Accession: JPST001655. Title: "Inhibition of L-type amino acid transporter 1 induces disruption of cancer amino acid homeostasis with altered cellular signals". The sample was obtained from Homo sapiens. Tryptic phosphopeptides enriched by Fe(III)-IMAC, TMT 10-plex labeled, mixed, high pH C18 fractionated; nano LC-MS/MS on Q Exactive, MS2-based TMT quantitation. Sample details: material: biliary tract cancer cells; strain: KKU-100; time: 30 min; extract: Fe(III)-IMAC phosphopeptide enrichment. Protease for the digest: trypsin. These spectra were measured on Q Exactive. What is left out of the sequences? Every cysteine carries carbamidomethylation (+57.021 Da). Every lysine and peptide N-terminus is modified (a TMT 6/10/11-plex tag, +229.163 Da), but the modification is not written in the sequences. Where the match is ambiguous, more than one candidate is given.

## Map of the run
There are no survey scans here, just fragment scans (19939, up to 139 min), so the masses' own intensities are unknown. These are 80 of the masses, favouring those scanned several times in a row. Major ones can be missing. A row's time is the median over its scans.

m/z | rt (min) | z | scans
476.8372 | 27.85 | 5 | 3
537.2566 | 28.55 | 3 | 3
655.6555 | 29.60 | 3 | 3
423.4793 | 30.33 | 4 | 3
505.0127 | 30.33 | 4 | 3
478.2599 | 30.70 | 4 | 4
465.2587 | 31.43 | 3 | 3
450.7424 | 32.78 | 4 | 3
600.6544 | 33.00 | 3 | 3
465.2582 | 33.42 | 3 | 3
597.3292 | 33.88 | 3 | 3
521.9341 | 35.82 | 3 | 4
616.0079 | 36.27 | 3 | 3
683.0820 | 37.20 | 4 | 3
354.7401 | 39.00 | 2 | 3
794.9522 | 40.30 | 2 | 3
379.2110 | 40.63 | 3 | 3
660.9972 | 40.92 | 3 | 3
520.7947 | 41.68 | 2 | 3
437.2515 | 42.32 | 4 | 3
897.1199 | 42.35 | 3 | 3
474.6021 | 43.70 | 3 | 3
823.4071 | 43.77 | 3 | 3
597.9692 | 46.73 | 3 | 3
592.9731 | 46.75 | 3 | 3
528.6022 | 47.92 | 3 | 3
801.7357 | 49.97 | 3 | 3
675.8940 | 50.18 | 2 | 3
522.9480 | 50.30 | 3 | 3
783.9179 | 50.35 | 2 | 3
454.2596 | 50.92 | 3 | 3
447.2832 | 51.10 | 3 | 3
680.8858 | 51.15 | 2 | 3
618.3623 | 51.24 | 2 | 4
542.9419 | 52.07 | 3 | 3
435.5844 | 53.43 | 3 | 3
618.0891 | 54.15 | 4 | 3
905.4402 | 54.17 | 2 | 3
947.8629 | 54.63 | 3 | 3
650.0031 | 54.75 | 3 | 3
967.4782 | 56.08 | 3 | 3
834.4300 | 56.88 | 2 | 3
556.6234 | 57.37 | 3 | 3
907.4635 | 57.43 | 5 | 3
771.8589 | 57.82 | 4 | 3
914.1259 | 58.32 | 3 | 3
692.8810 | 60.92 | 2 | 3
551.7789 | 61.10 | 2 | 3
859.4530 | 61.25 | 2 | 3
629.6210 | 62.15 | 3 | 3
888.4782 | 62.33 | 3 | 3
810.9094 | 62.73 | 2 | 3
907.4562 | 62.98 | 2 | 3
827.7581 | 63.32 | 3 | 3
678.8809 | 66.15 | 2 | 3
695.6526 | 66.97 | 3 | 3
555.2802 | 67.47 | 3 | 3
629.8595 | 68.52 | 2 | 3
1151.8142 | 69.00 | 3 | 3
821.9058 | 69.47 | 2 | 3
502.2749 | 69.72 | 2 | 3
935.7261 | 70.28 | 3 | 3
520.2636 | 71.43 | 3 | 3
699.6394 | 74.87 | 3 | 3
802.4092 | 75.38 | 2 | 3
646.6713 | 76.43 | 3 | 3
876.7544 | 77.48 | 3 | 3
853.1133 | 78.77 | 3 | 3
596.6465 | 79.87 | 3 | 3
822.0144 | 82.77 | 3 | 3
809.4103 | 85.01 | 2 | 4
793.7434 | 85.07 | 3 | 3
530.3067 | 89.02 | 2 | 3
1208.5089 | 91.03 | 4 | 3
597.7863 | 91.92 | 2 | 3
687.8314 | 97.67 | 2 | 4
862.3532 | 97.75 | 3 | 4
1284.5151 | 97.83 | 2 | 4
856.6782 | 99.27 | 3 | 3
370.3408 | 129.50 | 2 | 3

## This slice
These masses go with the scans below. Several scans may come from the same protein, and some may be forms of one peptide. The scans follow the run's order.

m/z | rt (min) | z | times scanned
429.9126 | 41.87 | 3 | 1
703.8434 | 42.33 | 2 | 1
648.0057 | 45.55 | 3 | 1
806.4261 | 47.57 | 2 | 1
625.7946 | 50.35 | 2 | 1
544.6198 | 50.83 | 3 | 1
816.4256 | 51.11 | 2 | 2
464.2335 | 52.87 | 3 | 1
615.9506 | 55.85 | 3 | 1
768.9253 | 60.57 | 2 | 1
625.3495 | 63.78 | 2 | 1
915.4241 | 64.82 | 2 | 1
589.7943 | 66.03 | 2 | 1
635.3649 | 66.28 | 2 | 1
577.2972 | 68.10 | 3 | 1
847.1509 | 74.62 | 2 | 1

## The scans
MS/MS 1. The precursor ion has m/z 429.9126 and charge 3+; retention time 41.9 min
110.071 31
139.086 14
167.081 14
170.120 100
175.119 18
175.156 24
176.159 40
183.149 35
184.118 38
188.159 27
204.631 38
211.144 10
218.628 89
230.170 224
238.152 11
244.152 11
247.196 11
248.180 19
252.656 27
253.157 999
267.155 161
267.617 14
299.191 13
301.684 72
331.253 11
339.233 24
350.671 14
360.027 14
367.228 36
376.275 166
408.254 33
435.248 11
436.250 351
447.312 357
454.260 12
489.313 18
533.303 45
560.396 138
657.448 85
Fragment annotation:
mz,ion
110.071,Imm-H
183.149,internal-PL-CO
184.118,b1 2+
211.144,internal-PL
218.628,b2-H3PO4 2+
230.170,cleaved tag
267.155,b3-H3PO4 2+
267.617,b2 2+
339.233,a1
367.228,b1
376.275,y1
436.250,b2-H3PO4
447.312,y2
533.303,b3-H3PO4
560.396,y3
657.448,y4
Leading candidate: HS(+79.97)PPLAK
Probability: 99%

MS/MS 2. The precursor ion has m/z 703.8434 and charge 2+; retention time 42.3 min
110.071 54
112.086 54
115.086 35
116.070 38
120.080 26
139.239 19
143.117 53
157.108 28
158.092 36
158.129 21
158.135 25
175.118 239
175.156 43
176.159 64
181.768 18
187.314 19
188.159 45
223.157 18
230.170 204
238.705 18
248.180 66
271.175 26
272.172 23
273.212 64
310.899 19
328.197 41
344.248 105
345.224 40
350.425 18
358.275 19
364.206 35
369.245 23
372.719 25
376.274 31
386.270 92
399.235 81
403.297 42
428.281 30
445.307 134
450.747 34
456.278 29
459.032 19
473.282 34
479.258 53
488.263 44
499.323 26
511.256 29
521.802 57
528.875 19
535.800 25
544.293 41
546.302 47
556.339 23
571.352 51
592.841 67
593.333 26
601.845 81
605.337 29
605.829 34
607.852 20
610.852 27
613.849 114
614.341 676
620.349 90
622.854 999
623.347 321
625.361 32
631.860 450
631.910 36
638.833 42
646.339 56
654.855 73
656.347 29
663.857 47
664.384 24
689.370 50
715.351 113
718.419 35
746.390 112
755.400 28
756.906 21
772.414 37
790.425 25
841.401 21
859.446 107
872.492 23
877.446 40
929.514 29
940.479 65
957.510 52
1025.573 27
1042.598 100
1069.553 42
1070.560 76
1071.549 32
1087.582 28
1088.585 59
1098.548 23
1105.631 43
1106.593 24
Fragment annotation:
mz,ion
112.086,Imm-R-NH3
120.080,Imm-F
157.108,y1-H2O
158.092,y1-NH3
175.118,y1
230.170,cleaved tag
271.175,y2-NH3
328.197,y3-NH3
345.224,y3
358.275,a1
386.270,b1
445.307,a2
456.278,b2-NH3
473.282,y4
511.256,b7-H3PO4 2+
556.339,b3-CH4SO
654.855,prec-H3PO4 2+
Leading candidate: RSM(+15.99)S(+79.97)FQGIR
Probability: 85%

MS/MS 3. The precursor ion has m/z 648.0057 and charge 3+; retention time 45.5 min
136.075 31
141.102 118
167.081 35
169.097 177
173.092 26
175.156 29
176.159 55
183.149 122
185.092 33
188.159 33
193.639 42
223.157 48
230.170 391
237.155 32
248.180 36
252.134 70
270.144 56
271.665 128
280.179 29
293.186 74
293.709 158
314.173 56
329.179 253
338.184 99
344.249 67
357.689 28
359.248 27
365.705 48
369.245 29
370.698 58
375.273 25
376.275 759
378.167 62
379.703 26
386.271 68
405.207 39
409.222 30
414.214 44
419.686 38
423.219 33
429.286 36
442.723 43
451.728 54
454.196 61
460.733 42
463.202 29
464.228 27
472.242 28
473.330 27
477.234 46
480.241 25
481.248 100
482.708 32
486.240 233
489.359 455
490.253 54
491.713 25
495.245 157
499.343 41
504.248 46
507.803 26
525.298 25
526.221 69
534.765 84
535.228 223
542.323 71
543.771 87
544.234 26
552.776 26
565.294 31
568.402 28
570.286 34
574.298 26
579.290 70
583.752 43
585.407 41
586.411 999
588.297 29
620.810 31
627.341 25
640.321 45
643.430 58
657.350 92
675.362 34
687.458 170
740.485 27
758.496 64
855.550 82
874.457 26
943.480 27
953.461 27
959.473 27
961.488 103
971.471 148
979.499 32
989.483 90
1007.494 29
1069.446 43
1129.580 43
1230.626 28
Fragment annotation:
mz,ion
141.102,internal-PA-CO
167.081,internal-SP-H2O
169.097,internal-PA
173.092,internal-AT
185.092,internal-SP
193.639,b1 2+
230.170,cleaved tag
237.155,b2 2+
252.134,internal-PAT-H2O
270.144,internal-PAT
271.665,b3-H3PO4 2+
293.709,y3 2+
329.179,b4-H3PO4 2+
359.248,y1-NH3
376.275,y1
378.167,b4 2+
379.703,b5-H3PO4 2+
386.271,b1
419.686,b5-H2O 2+
423.219,b6-H3PO4 2+
451.728,b7-H3PO4 2+
463.202,b6-H2O 2+
489.359,y2
491.713,b7-H2O 2+
495.245,b8-H3PO4 2+
535.228,b8-H2O 2+
542.323,b3-H3PO4
543.771,b9-H3PO4 2+
544.234,b8 2+
568.402,y3-H2O
579.290,b10-H3PO4 2+
583.752,b9-H2O 2+
586.411,y3
657.350,b4-H3PO4
687.458,y4
740.485,y5-H2O
758.496,y5
855.550,y6
989.483,b8-H3PO4
1069.446,b8-H2O
Leading candidate: RSS(+79.97)DTSGSPATPLK
Probability: 85%
Could also be: RS(+79.97)SDTSGSPATPLK 10%

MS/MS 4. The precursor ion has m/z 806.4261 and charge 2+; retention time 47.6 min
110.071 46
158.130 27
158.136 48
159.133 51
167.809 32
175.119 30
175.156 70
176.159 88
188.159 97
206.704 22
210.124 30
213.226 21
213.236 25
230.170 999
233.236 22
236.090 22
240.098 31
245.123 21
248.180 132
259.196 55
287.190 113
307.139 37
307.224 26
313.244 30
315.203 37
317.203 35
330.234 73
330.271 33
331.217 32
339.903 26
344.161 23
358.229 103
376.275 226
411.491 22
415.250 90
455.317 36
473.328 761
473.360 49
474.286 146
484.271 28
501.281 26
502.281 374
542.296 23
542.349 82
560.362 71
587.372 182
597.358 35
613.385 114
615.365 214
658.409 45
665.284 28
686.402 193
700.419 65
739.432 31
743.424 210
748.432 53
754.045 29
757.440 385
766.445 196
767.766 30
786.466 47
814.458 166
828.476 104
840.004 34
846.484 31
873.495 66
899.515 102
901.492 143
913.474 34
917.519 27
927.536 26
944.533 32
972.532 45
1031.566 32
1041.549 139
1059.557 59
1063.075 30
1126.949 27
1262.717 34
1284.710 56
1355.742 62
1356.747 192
Fragment annotation:
mz,ion
230.170,cleaved tag
259.196,a1
287.190,b1
330.234,a2
358.229,b2
376.275,y1
415.250,b3
455.317,y2-H2O
473.328,y2
474.286,a4
484.271,b4-H2O
502.281,b4
542.349,y3-H3PO4
587.372,a5
597.358,b5-H2O
613.385,y4-H3PO4
615.365,b5
658.409,a6
686.402,b6
700.419,y5-H3PO4
743.424,b7
757.440,prec-H3PO4 2+
786.466,a8
814.458,b8
828.476,y7-H3PO4
873.495,a9
899.515,y8-H3PO4
901.492,b9
944.533,a10
972.532,b10
1041.549,b11-H3PO4
Leading candidate: GAGSIAGASAS(+79.97)PK
Probability: 99%

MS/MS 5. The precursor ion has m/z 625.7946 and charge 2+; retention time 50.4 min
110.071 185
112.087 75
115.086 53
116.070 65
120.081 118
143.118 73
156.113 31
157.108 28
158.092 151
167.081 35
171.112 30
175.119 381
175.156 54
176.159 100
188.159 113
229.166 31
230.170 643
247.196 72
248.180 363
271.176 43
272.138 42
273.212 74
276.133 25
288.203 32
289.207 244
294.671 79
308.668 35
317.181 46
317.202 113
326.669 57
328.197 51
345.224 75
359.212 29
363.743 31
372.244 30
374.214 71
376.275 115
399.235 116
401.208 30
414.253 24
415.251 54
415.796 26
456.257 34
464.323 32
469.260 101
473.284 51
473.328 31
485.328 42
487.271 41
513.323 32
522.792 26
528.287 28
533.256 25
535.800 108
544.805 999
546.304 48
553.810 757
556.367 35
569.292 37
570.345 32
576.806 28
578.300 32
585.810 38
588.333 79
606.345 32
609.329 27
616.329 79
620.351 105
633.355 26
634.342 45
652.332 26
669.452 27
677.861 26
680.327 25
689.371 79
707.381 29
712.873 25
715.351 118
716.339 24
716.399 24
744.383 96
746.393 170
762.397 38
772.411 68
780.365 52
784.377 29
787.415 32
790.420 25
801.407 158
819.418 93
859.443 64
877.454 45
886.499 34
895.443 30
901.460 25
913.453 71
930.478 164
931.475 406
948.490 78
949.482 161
Compared with scan 2, the neutral mass is about 156.10 Da lighter. Shared peaks include that scan's y1, y3 and y4.
Fragment annotation:
mz,ion
112.087,Imm-R-NH3
120.081,Imm-F
157.108,y1-H2O
158.092,y1-NH3
175.119,y1
230.170,cleaved tag
271.176,y2-NH3
288.203,y2
289.207,a1
317.202,b1
328.197,y3-NH3
345.224,y3
456.257,y4-NH3
473.284,y4
533.256,b3-H3PO4
576.806,prec-H3PO4 2+
620.351,y5
680.327,b4-H3PO4
689.371,y6-H3PO4
Leading candidate: SM(+15.99)S(+79.97)FQGIR
Probability: 85%
Could also be: S(+79.97)M(+15.99)SFQGIR 10%

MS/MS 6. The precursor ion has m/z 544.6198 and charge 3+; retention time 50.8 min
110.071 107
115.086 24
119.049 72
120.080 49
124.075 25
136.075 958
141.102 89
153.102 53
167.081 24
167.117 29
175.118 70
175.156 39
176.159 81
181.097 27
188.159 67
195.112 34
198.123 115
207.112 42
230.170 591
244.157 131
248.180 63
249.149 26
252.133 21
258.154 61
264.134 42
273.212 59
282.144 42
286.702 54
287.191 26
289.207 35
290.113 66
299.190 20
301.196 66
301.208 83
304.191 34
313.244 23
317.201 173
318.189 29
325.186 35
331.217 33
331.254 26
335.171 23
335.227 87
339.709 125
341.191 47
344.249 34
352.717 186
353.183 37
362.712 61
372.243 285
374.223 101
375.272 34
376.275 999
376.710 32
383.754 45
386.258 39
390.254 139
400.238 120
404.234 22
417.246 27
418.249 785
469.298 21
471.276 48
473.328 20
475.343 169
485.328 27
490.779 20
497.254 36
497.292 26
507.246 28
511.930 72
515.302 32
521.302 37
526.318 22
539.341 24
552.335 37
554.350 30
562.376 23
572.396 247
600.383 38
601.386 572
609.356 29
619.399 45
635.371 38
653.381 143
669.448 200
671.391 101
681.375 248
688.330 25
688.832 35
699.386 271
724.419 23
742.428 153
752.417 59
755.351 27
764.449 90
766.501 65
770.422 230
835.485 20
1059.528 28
Fragment annotation:
mz,ion
136.075,Imm-Y
167.117,internal-PP-CO
195.112,internal-PP
230.170,cleaved tag
264.134,internal-PPS-H2O
282.144,internal-PPS
289.207,a1
301.196,y4-H3PO4 2+
317.201,b1
353.183,internal-PPSA
376.275,y1
390.254,a2
400.238,b2-H2O
418.249,b2
475.343,y2
497.292,b3-H2O
515.302,b3
601.386,y4-H3PO4
671.391,a5
681.375,b5-H2O
699.386,b5
742.428,a6
752.417,b6-H2O
764.449,y5-H3PO4
770.422,b6
835.485,y6-H3PO4
1059.528,b9-H3PO4
Leading candidate: STPPSAYGS(+79.97)VK
Probability: 98%

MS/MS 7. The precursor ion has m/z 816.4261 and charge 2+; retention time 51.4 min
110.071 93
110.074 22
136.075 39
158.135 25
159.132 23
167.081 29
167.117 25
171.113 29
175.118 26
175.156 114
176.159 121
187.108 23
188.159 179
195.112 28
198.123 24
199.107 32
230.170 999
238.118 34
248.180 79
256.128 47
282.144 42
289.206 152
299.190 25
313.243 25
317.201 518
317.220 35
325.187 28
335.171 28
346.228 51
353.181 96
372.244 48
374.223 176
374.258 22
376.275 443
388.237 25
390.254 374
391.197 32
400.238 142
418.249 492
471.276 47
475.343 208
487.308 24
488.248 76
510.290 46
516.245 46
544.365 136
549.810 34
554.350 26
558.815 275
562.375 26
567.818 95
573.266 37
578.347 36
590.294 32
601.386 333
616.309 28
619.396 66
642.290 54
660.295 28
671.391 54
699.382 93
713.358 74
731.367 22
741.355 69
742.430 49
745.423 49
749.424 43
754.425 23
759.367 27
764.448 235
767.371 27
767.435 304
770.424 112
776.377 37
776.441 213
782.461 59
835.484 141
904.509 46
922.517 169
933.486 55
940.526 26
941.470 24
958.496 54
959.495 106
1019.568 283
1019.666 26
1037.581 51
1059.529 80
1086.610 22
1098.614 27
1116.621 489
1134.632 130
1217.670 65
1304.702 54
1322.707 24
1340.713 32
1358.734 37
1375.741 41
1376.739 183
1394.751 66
The same neutral mass as scan 6, in a different charge state. Recurring here: scan 6's b1, b2, b5, b6, y1 and y2.
Fragment annotation:
mz,ion
136.075,Imm-Y
167.117,internal-PP-CO
171.113,internal-TP-CO
195.112,internal-PP
199.107,internal-TP
230.170,cleaved tag
238.118,internal-PSA-H2O
256.128,internal-PSA
282.144,internal-PPS
289.206,a1
317.201,b1
353.181,internal-PPSA
376.275,y1
390.254,a2
400.238,b2-H2O
418.249,b2
475.343,y2
487.308,a3
510.290,y8-H3PO4 2+
516.245,internal-PPSAY
544.365,y3-H3PO4
558.815,y9-H3PO4 2+
573.266,internal-PPSAYG
601.386,y4-H3PO4
671.391,a5
699.382,b5
742.430,a6
764.448,y5-H3PO4
767.435,prec-H3PO4 2+
770.424,b6
835.484,y6-H3PO4
922.517,y7-H3PO4
933.486,b7
1019.568,y8-H3PO4
1059.529,b9-H3PO4
1116.621,y9-H3PO4
1217.670,y10-H3PO4
Leading candidate: STPPSAYGS(+79.97)VK
Probability: 99%

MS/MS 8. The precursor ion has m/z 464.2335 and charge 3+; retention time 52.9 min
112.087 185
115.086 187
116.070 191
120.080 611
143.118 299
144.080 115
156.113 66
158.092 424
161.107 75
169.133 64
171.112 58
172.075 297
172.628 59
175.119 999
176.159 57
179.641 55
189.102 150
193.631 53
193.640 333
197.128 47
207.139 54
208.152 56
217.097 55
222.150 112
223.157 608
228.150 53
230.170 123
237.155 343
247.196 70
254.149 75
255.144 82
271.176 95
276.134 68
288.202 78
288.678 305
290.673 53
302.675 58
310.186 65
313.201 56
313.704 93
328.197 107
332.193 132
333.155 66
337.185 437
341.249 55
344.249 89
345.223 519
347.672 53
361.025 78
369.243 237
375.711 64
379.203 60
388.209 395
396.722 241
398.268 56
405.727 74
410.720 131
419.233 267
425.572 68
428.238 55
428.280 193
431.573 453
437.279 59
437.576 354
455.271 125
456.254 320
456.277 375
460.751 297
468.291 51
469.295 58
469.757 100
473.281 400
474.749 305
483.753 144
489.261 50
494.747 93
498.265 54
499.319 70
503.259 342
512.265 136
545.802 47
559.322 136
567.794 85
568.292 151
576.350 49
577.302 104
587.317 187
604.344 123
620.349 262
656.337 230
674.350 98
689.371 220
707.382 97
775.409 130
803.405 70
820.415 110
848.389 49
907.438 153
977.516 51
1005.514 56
Compared with scan 2, this peptide measures about 15.99 Da lighter. The peaks in common include that scan's y1, y3 and y4.
Fragment annotation:
mz,ion
112.087,Imm-R-NH3
120.080,Imm-F
143.118,internal-GI-CO
158.092,y1-NH3
171.112,internal-GI
175.119,y1
193.640,b1 2+
228.150,b2-H2O 2+
230.170,cleaved tag
237.155,b2 2+
271.176,y2-NH3
276.134,internal-FQ
288.202,y2
302.675,b3 2+
328.197,y3-NH3
333.155,internal-FQG
337.185,b4-H3PO4 2+
345.223,y3
410.720,b5-H3PO4 2+
431.573,prec-H3PO4 3+
455.271,y4-H2O
456.254,y4-NH3
456.277,b2-NH3
473.281,y4
474.749,b6-H3PO4 2+
503.259,b7-H3PO4 2+
576.350,a3
587.317,b3-NH3
604.344,b3
620.349,y5
689.371,y6-H3PO4
820.415,y7-H3PO4
907.438,y8-H3PO4
1005.514,b7-H3PO4
Leading candidate: RSMS(+79.97)FQGIR
Probability: 99%

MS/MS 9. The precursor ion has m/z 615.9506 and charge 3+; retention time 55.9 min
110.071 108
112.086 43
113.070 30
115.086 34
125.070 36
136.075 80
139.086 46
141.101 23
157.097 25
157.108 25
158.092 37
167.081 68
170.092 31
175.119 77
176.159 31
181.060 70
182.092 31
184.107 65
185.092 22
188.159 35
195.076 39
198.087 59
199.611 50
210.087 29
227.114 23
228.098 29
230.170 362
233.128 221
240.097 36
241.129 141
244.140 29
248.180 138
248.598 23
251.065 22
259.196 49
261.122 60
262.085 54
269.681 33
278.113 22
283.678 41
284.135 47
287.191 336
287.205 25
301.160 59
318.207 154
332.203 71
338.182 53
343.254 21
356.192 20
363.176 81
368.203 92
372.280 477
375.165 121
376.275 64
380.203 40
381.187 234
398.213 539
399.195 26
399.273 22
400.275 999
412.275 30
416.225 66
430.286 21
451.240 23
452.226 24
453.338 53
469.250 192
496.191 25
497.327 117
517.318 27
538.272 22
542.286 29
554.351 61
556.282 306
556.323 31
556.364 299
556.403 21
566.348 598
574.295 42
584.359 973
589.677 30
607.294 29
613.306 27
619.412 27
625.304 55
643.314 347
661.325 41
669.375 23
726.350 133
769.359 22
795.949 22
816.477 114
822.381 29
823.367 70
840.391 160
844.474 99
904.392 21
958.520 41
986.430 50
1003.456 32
Fragment annotation:
mz,ion
112.086,Imm-R-NH3
136.075,Imm-Y
157.097,internal-PS-CO
157.108,y1-H2O
158.092,y1-NH3
167.081,internal-PS-H2O
175.119,y1
185.092,internal-PS
199.611,y4-H3PO4 2+
230.170,cleaved tag
233.128,internal-PY-CO
244.140,y2-H3PO4
248.598,y4 2+
259.196,a1
261.122,internal-PY
262.085,internal-NM(+15.99)
278.113,internal-YN
287.191,b1
301.160,y3-H3PO4
372.280,a2
375.165,internal-PYN
398.213,y4-H3PO4
400.275,b2
469.250,y5-H3PO4
496.191,y4
497.327,b3
556.282,y6-H3PO4
556.364,a4
566.348,b4-H2O
584.359,b4
643.314,y7-H3PO4
816.477,a6
844.474,b6
904.392,y9-H3PO4
958.520,b7
Leading candidate: GLPSPYNM(+15.99)SSAPGS(+79.97)R
Probability: 99%

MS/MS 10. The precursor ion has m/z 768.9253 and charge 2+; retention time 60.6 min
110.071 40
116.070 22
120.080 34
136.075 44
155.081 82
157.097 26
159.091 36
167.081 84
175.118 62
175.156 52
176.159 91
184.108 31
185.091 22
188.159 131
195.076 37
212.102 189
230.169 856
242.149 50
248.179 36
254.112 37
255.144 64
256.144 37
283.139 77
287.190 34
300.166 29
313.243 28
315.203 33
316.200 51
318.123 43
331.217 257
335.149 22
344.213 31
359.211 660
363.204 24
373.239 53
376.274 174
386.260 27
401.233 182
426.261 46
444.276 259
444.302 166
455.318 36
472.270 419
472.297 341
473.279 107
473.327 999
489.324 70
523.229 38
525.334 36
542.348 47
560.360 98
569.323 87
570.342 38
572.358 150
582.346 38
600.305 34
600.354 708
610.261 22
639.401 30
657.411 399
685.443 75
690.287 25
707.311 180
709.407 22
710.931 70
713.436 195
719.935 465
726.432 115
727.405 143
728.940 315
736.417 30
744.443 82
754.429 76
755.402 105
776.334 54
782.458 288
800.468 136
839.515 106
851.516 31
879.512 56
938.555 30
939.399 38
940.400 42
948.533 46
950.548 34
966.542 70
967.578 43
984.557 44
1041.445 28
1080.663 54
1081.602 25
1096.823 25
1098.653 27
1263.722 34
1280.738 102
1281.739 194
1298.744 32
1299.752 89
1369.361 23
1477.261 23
Fragment annotation:
mz,ion
157.097,internal-PS-CO
167.081,internal-PS-H2O
185.091,internal-PS
230.169,cleaved tag
242.149,internal-IQ
331.217,a1
359.211,b1
376.274,y1
444.302,a2
455.318,y2-H2O
472.297,b2
473.327,y2
542.348,y3-H2O
560.360,y3
572.358,a3
582.346,b3-H2O
600.354,b3
639.401,y4-H2O
657.411,y4
685.443,a4
713.436,b4
719.935,prec-H3PO4 2+
726.432,y5-H3PO4
782.458,b5-H3PO4
839.515,y6-H3PO4
879.512,b6-H3PO4
966.542,b7-H3PO4
967.578,y7-H3PO4
1080.663,y8-H3PO4
Leading candidate: EIQIS(+79.97)PSPK
Probability: 99%

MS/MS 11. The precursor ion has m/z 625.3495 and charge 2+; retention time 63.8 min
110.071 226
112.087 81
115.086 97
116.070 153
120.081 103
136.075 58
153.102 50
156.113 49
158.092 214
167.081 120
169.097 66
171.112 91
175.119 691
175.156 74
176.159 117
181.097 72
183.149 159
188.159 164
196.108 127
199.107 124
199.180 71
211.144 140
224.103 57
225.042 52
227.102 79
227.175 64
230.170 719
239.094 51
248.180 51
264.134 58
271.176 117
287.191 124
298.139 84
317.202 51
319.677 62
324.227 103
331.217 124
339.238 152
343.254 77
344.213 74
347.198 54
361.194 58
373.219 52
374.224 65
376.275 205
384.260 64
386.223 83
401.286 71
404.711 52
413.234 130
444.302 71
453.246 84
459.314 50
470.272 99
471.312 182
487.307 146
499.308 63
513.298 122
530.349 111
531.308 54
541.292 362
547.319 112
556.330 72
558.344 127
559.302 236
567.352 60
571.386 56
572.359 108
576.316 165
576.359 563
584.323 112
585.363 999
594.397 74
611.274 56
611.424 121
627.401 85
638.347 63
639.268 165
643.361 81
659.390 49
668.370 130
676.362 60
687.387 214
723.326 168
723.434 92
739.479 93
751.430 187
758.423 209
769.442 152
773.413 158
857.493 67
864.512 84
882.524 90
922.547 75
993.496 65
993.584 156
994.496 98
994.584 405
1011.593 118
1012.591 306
Fragment annotation:
mz,ion
112.087,Imm-R-NH3
158.092,y1-NH3
175.119,y1
230.170,cleaved tag
271.176,y2-NH3
287.191,b1
324.227,internal-PIL
344.213,b2
384.260,y3-NH3
401.286,y3
413.234,b3-H3PO4
541.292,b5-H3PO4
576.359,prec-H3PO4 2+
594.397,y5-NH3
611.274,a5
611.424,y5
638.347,b6-H3PO4
639.268,b5
739.479,y7
751.430,b7-H3PO4
864.512,b8-H3PO4
Leading candidate: GGS(+79.97)GAPILLR
Probability: 99%

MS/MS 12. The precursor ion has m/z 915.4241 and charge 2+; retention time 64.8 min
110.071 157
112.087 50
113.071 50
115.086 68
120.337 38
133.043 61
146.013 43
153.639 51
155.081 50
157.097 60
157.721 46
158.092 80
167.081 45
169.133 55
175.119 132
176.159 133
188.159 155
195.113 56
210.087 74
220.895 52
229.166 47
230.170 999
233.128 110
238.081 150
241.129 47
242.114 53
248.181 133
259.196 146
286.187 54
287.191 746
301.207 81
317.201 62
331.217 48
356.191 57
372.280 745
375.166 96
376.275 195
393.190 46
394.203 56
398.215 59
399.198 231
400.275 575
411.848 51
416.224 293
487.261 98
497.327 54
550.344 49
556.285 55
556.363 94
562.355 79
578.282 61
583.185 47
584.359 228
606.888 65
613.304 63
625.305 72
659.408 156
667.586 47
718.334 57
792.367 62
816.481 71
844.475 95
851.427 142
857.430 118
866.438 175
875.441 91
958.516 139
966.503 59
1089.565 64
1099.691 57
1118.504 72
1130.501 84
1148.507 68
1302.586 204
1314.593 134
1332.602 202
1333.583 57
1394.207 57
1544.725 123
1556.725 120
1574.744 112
Relative to scan 9, the neutral mass is about 16.00 Da lighter. The peaks in common include scan 9's b1, b2, b3, b4, b6, b7 and y1.
Fragment annotation:
mz,ion
112.087,Imm-R-NH3
155.081,internal-PG
158.092,y1-NH3
175.119,y1
230.170,cleaved tag
242.114,internal-PGS
259.196,a1
287.191,b1
372.280,a2
375.166,internal-PYN
398.215,y4-H2O
399.198,y4-NH3
400.275,b2
416.224,y4
487.261,y5
497.327,b3
556.285,y6-H3PO4
556.363,a4
584.359,b4
816.481,a6
844.475,b6
866.438,prec-H3PO4 2+
958.516,b7
1089.565,b8
1148.507,y11-H3PO4
1332.602,y13-H3PO4
Leading candidate: GLPSPYNMSS(+79.97)APGSR
Probability: 90%
Could also be: GLPSPYNMS(+79.97)SAPGSR 10%

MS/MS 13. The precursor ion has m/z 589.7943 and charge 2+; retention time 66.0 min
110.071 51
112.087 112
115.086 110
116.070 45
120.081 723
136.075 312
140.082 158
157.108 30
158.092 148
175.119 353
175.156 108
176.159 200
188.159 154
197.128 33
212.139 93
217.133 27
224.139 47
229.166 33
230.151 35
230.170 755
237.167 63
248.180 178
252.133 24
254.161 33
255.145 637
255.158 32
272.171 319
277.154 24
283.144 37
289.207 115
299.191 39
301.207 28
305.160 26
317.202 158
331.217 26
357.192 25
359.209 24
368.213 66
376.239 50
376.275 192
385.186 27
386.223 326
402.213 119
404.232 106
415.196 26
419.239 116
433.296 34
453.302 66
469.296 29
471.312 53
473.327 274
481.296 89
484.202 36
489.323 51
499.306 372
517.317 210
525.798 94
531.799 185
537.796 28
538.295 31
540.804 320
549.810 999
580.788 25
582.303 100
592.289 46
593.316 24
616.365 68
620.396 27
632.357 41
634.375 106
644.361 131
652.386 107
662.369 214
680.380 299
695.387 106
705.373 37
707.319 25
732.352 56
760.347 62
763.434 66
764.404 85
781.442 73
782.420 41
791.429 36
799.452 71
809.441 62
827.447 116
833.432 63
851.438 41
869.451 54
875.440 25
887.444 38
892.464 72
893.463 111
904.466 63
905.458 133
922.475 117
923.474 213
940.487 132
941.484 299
Fragment annotation:
mz,ion
112.087,Imm-R-NH3
120.081,Imm-F
136.075,Imm-Y
157.108,y1-H2O
158.092,y1-NH3
175.119,y1
230.170,cleaved tag
254.161,y2-H2O
255.145,y2-NH3
272.171,y2
283.144,y4-NH3 2+
289.207,a1
317.202,b1
386.223,b2-H3PO4
402.213,y3-NH3
419.239,y3
484.202,b2
499.306,b3-H3PO4
540.804,prec-H3PO4 2+
580.788,prec-H2O 2+
582.303,y4
662.369,b4-H3PO4
695.387,y5
732.352,a4
760.347,b4
764.404,y6-H3PO4
809.441,b5-H3PO4
Leading candidate: SS(+79.97)LYFPR
Probability: 90%
Could also be: S(+79.97)SLYFPR 10%

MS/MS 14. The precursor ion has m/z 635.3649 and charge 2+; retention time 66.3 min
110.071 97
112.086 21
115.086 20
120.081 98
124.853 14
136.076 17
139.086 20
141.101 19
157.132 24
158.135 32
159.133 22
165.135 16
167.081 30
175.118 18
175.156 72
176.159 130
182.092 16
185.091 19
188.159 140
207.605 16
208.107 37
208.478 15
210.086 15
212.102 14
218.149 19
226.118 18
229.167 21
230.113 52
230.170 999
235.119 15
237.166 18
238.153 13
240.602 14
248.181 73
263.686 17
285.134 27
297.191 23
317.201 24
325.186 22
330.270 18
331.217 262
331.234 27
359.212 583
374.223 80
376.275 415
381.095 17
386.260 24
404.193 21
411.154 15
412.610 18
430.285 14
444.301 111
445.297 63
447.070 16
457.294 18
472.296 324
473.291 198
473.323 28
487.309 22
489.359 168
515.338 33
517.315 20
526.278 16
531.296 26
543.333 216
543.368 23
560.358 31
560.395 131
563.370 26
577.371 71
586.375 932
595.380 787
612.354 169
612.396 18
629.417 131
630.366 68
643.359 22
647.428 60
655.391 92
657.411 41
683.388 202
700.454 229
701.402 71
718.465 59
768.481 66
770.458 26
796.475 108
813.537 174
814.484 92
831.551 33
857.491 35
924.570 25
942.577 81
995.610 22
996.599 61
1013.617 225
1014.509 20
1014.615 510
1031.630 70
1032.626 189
Fragment annotation:
mz,ion
230.170,cleaved tag
331.217,a1
359.212,b1
376.275,y1
444.301,a2
472.296,b2
489.359,y2
515.338,a3
543.333,b3
543.368,y3-NH3
560.395,y3
586.375,prec-H3PO4 2+
612.354,b4-H3PO4
629.417,y4-H3PO4
683.388,b5-H3PO4
700.454,y5-H3PO4
796.475,b6-H3PO4
813.537,y6-H3PO4
Leading candidate: ELAS(+79.97)ALK
Probability: 75%
Could also be: ELAS(+79.97)AIK 25%

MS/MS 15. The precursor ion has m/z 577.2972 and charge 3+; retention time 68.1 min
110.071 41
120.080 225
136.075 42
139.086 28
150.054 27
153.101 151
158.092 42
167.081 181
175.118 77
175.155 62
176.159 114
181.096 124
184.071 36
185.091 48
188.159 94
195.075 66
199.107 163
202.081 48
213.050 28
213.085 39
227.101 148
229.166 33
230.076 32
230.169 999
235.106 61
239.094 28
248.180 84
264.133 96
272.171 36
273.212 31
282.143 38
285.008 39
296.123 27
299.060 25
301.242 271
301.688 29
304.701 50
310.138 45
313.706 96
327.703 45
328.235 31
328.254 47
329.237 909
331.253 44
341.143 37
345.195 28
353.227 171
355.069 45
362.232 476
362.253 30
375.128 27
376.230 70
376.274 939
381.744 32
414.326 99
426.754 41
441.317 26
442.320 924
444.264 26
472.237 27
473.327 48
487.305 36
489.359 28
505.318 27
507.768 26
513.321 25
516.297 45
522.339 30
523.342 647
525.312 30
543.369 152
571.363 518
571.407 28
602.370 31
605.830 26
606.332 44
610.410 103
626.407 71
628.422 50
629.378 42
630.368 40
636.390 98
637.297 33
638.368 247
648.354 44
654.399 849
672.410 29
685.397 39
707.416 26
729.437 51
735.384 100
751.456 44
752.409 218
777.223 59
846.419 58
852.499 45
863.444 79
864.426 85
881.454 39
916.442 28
Fragment annotation:
mz,ion
120.080,Imm-F
199.107,internal-PE-CO
202.081,internal-ND-CO
227.101,internal-PE
230.076,internal-ND
230.169,cleaved tag
301.242,a1
329.237,b1
341.143,internal-PEN
376.274,y1
414.326,a2
442.320,b2
523.342,y2
543.369,a3
571.363,b3
638.368,y3
654.399,b4-H3PO4
735.384,y4-NH3
751.456,b5-H3PO4
752.409,y4
863.444,y5-H2O
864.426,y5-NH3
881.454,y5
Leading candidate: VIET(+79.97)PENDFK
Probability: 99%

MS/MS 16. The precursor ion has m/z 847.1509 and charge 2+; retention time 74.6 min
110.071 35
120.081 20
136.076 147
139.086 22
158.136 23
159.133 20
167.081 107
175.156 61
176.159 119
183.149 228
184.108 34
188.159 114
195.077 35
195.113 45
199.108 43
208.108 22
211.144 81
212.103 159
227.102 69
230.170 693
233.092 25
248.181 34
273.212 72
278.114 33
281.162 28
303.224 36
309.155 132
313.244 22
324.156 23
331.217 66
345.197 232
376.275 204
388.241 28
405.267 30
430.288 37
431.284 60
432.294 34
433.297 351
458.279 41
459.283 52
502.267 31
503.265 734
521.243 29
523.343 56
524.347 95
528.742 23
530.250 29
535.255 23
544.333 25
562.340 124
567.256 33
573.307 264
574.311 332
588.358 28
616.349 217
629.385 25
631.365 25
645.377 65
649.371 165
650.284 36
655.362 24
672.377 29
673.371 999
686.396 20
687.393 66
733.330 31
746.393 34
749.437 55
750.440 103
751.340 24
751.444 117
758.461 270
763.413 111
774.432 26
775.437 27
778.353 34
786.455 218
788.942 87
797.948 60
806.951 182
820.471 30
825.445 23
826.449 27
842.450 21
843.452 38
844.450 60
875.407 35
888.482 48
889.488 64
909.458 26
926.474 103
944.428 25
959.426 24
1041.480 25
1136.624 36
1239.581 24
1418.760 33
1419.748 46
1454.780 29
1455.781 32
Fragment annotation: none
Leading candidate: not identified

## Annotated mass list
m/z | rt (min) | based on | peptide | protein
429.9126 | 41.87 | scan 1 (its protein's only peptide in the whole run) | HS(+79.97)PPLAK | TNS4 (rests on one peptide)
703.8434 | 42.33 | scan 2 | RSM(+15.99)S(+79.97)FQGIR | DSP
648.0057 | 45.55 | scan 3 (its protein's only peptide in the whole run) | RSS(+79.97)DTSGSPATPLK (site uncertain) | APBB1IP (rests on one peptide)
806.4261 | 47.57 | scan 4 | GAGSIAGASAS(+79.97)PK | DSP
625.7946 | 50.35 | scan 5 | SM(+15.99)S(+79.97)FQGIR (site uncertain) | DSP
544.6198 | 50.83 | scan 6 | STPPSAYGS(+79.97)VK | ANXA2 (or a close relative)
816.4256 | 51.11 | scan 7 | STPPSAYGS(+79.97)VK | ANXA2 (or a close relative)
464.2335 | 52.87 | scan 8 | RSMS(+79.97)FQGIR | DSP
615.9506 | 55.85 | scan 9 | GLPSPYNM(+15.99)SSAPGS(+79.97)R | DSP
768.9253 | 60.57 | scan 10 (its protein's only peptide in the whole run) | EIQIS(+79.97)PSPK | FCHSD2 (rests on one peptide)
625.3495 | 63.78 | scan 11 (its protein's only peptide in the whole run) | GGS(+79.97)GAPILLR | ETHE1 (rests on one peptide)
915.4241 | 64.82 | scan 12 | GLPSPYNMSS(+79.97)APGSR (site uncertain) | DSP
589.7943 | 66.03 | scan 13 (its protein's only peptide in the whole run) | SS(+79.97)LYFPR (site uncertain) | FCHSD2 (rests on one peptide)
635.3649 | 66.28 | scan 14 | ELAS(+79.97)ALK (I or L uncertain) | ANXA2 (or a close relative)
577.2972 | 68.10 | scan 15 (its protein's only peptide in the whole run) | VIET(+79.97)PENDFK | NSRP1 (rests on one peptide)
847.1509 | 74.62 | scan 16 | unknown | -

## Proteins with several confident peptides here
- Scans 2, 4, 5, 8, 9 and 12: 4 peptides of Desmoplakin (DSP, P15924). These scans cover residues 2014-2026, 2206-2214 and 2812-2826 of its 2871 residues.
- Scans 6, 7 and 14: 2 peptides of Annexin A2 (ANXA2, P07355). These scans cover residues 18-28 and 82-88 of its 339 residues. Each could also come from a close relative.
- Scans 10 and 13: 2 peptides of F-BAR and double SH3 domains protein 2 (FCHSD2, O94868). These scans cover residues 640-648 and 674-680 of its 740 residues.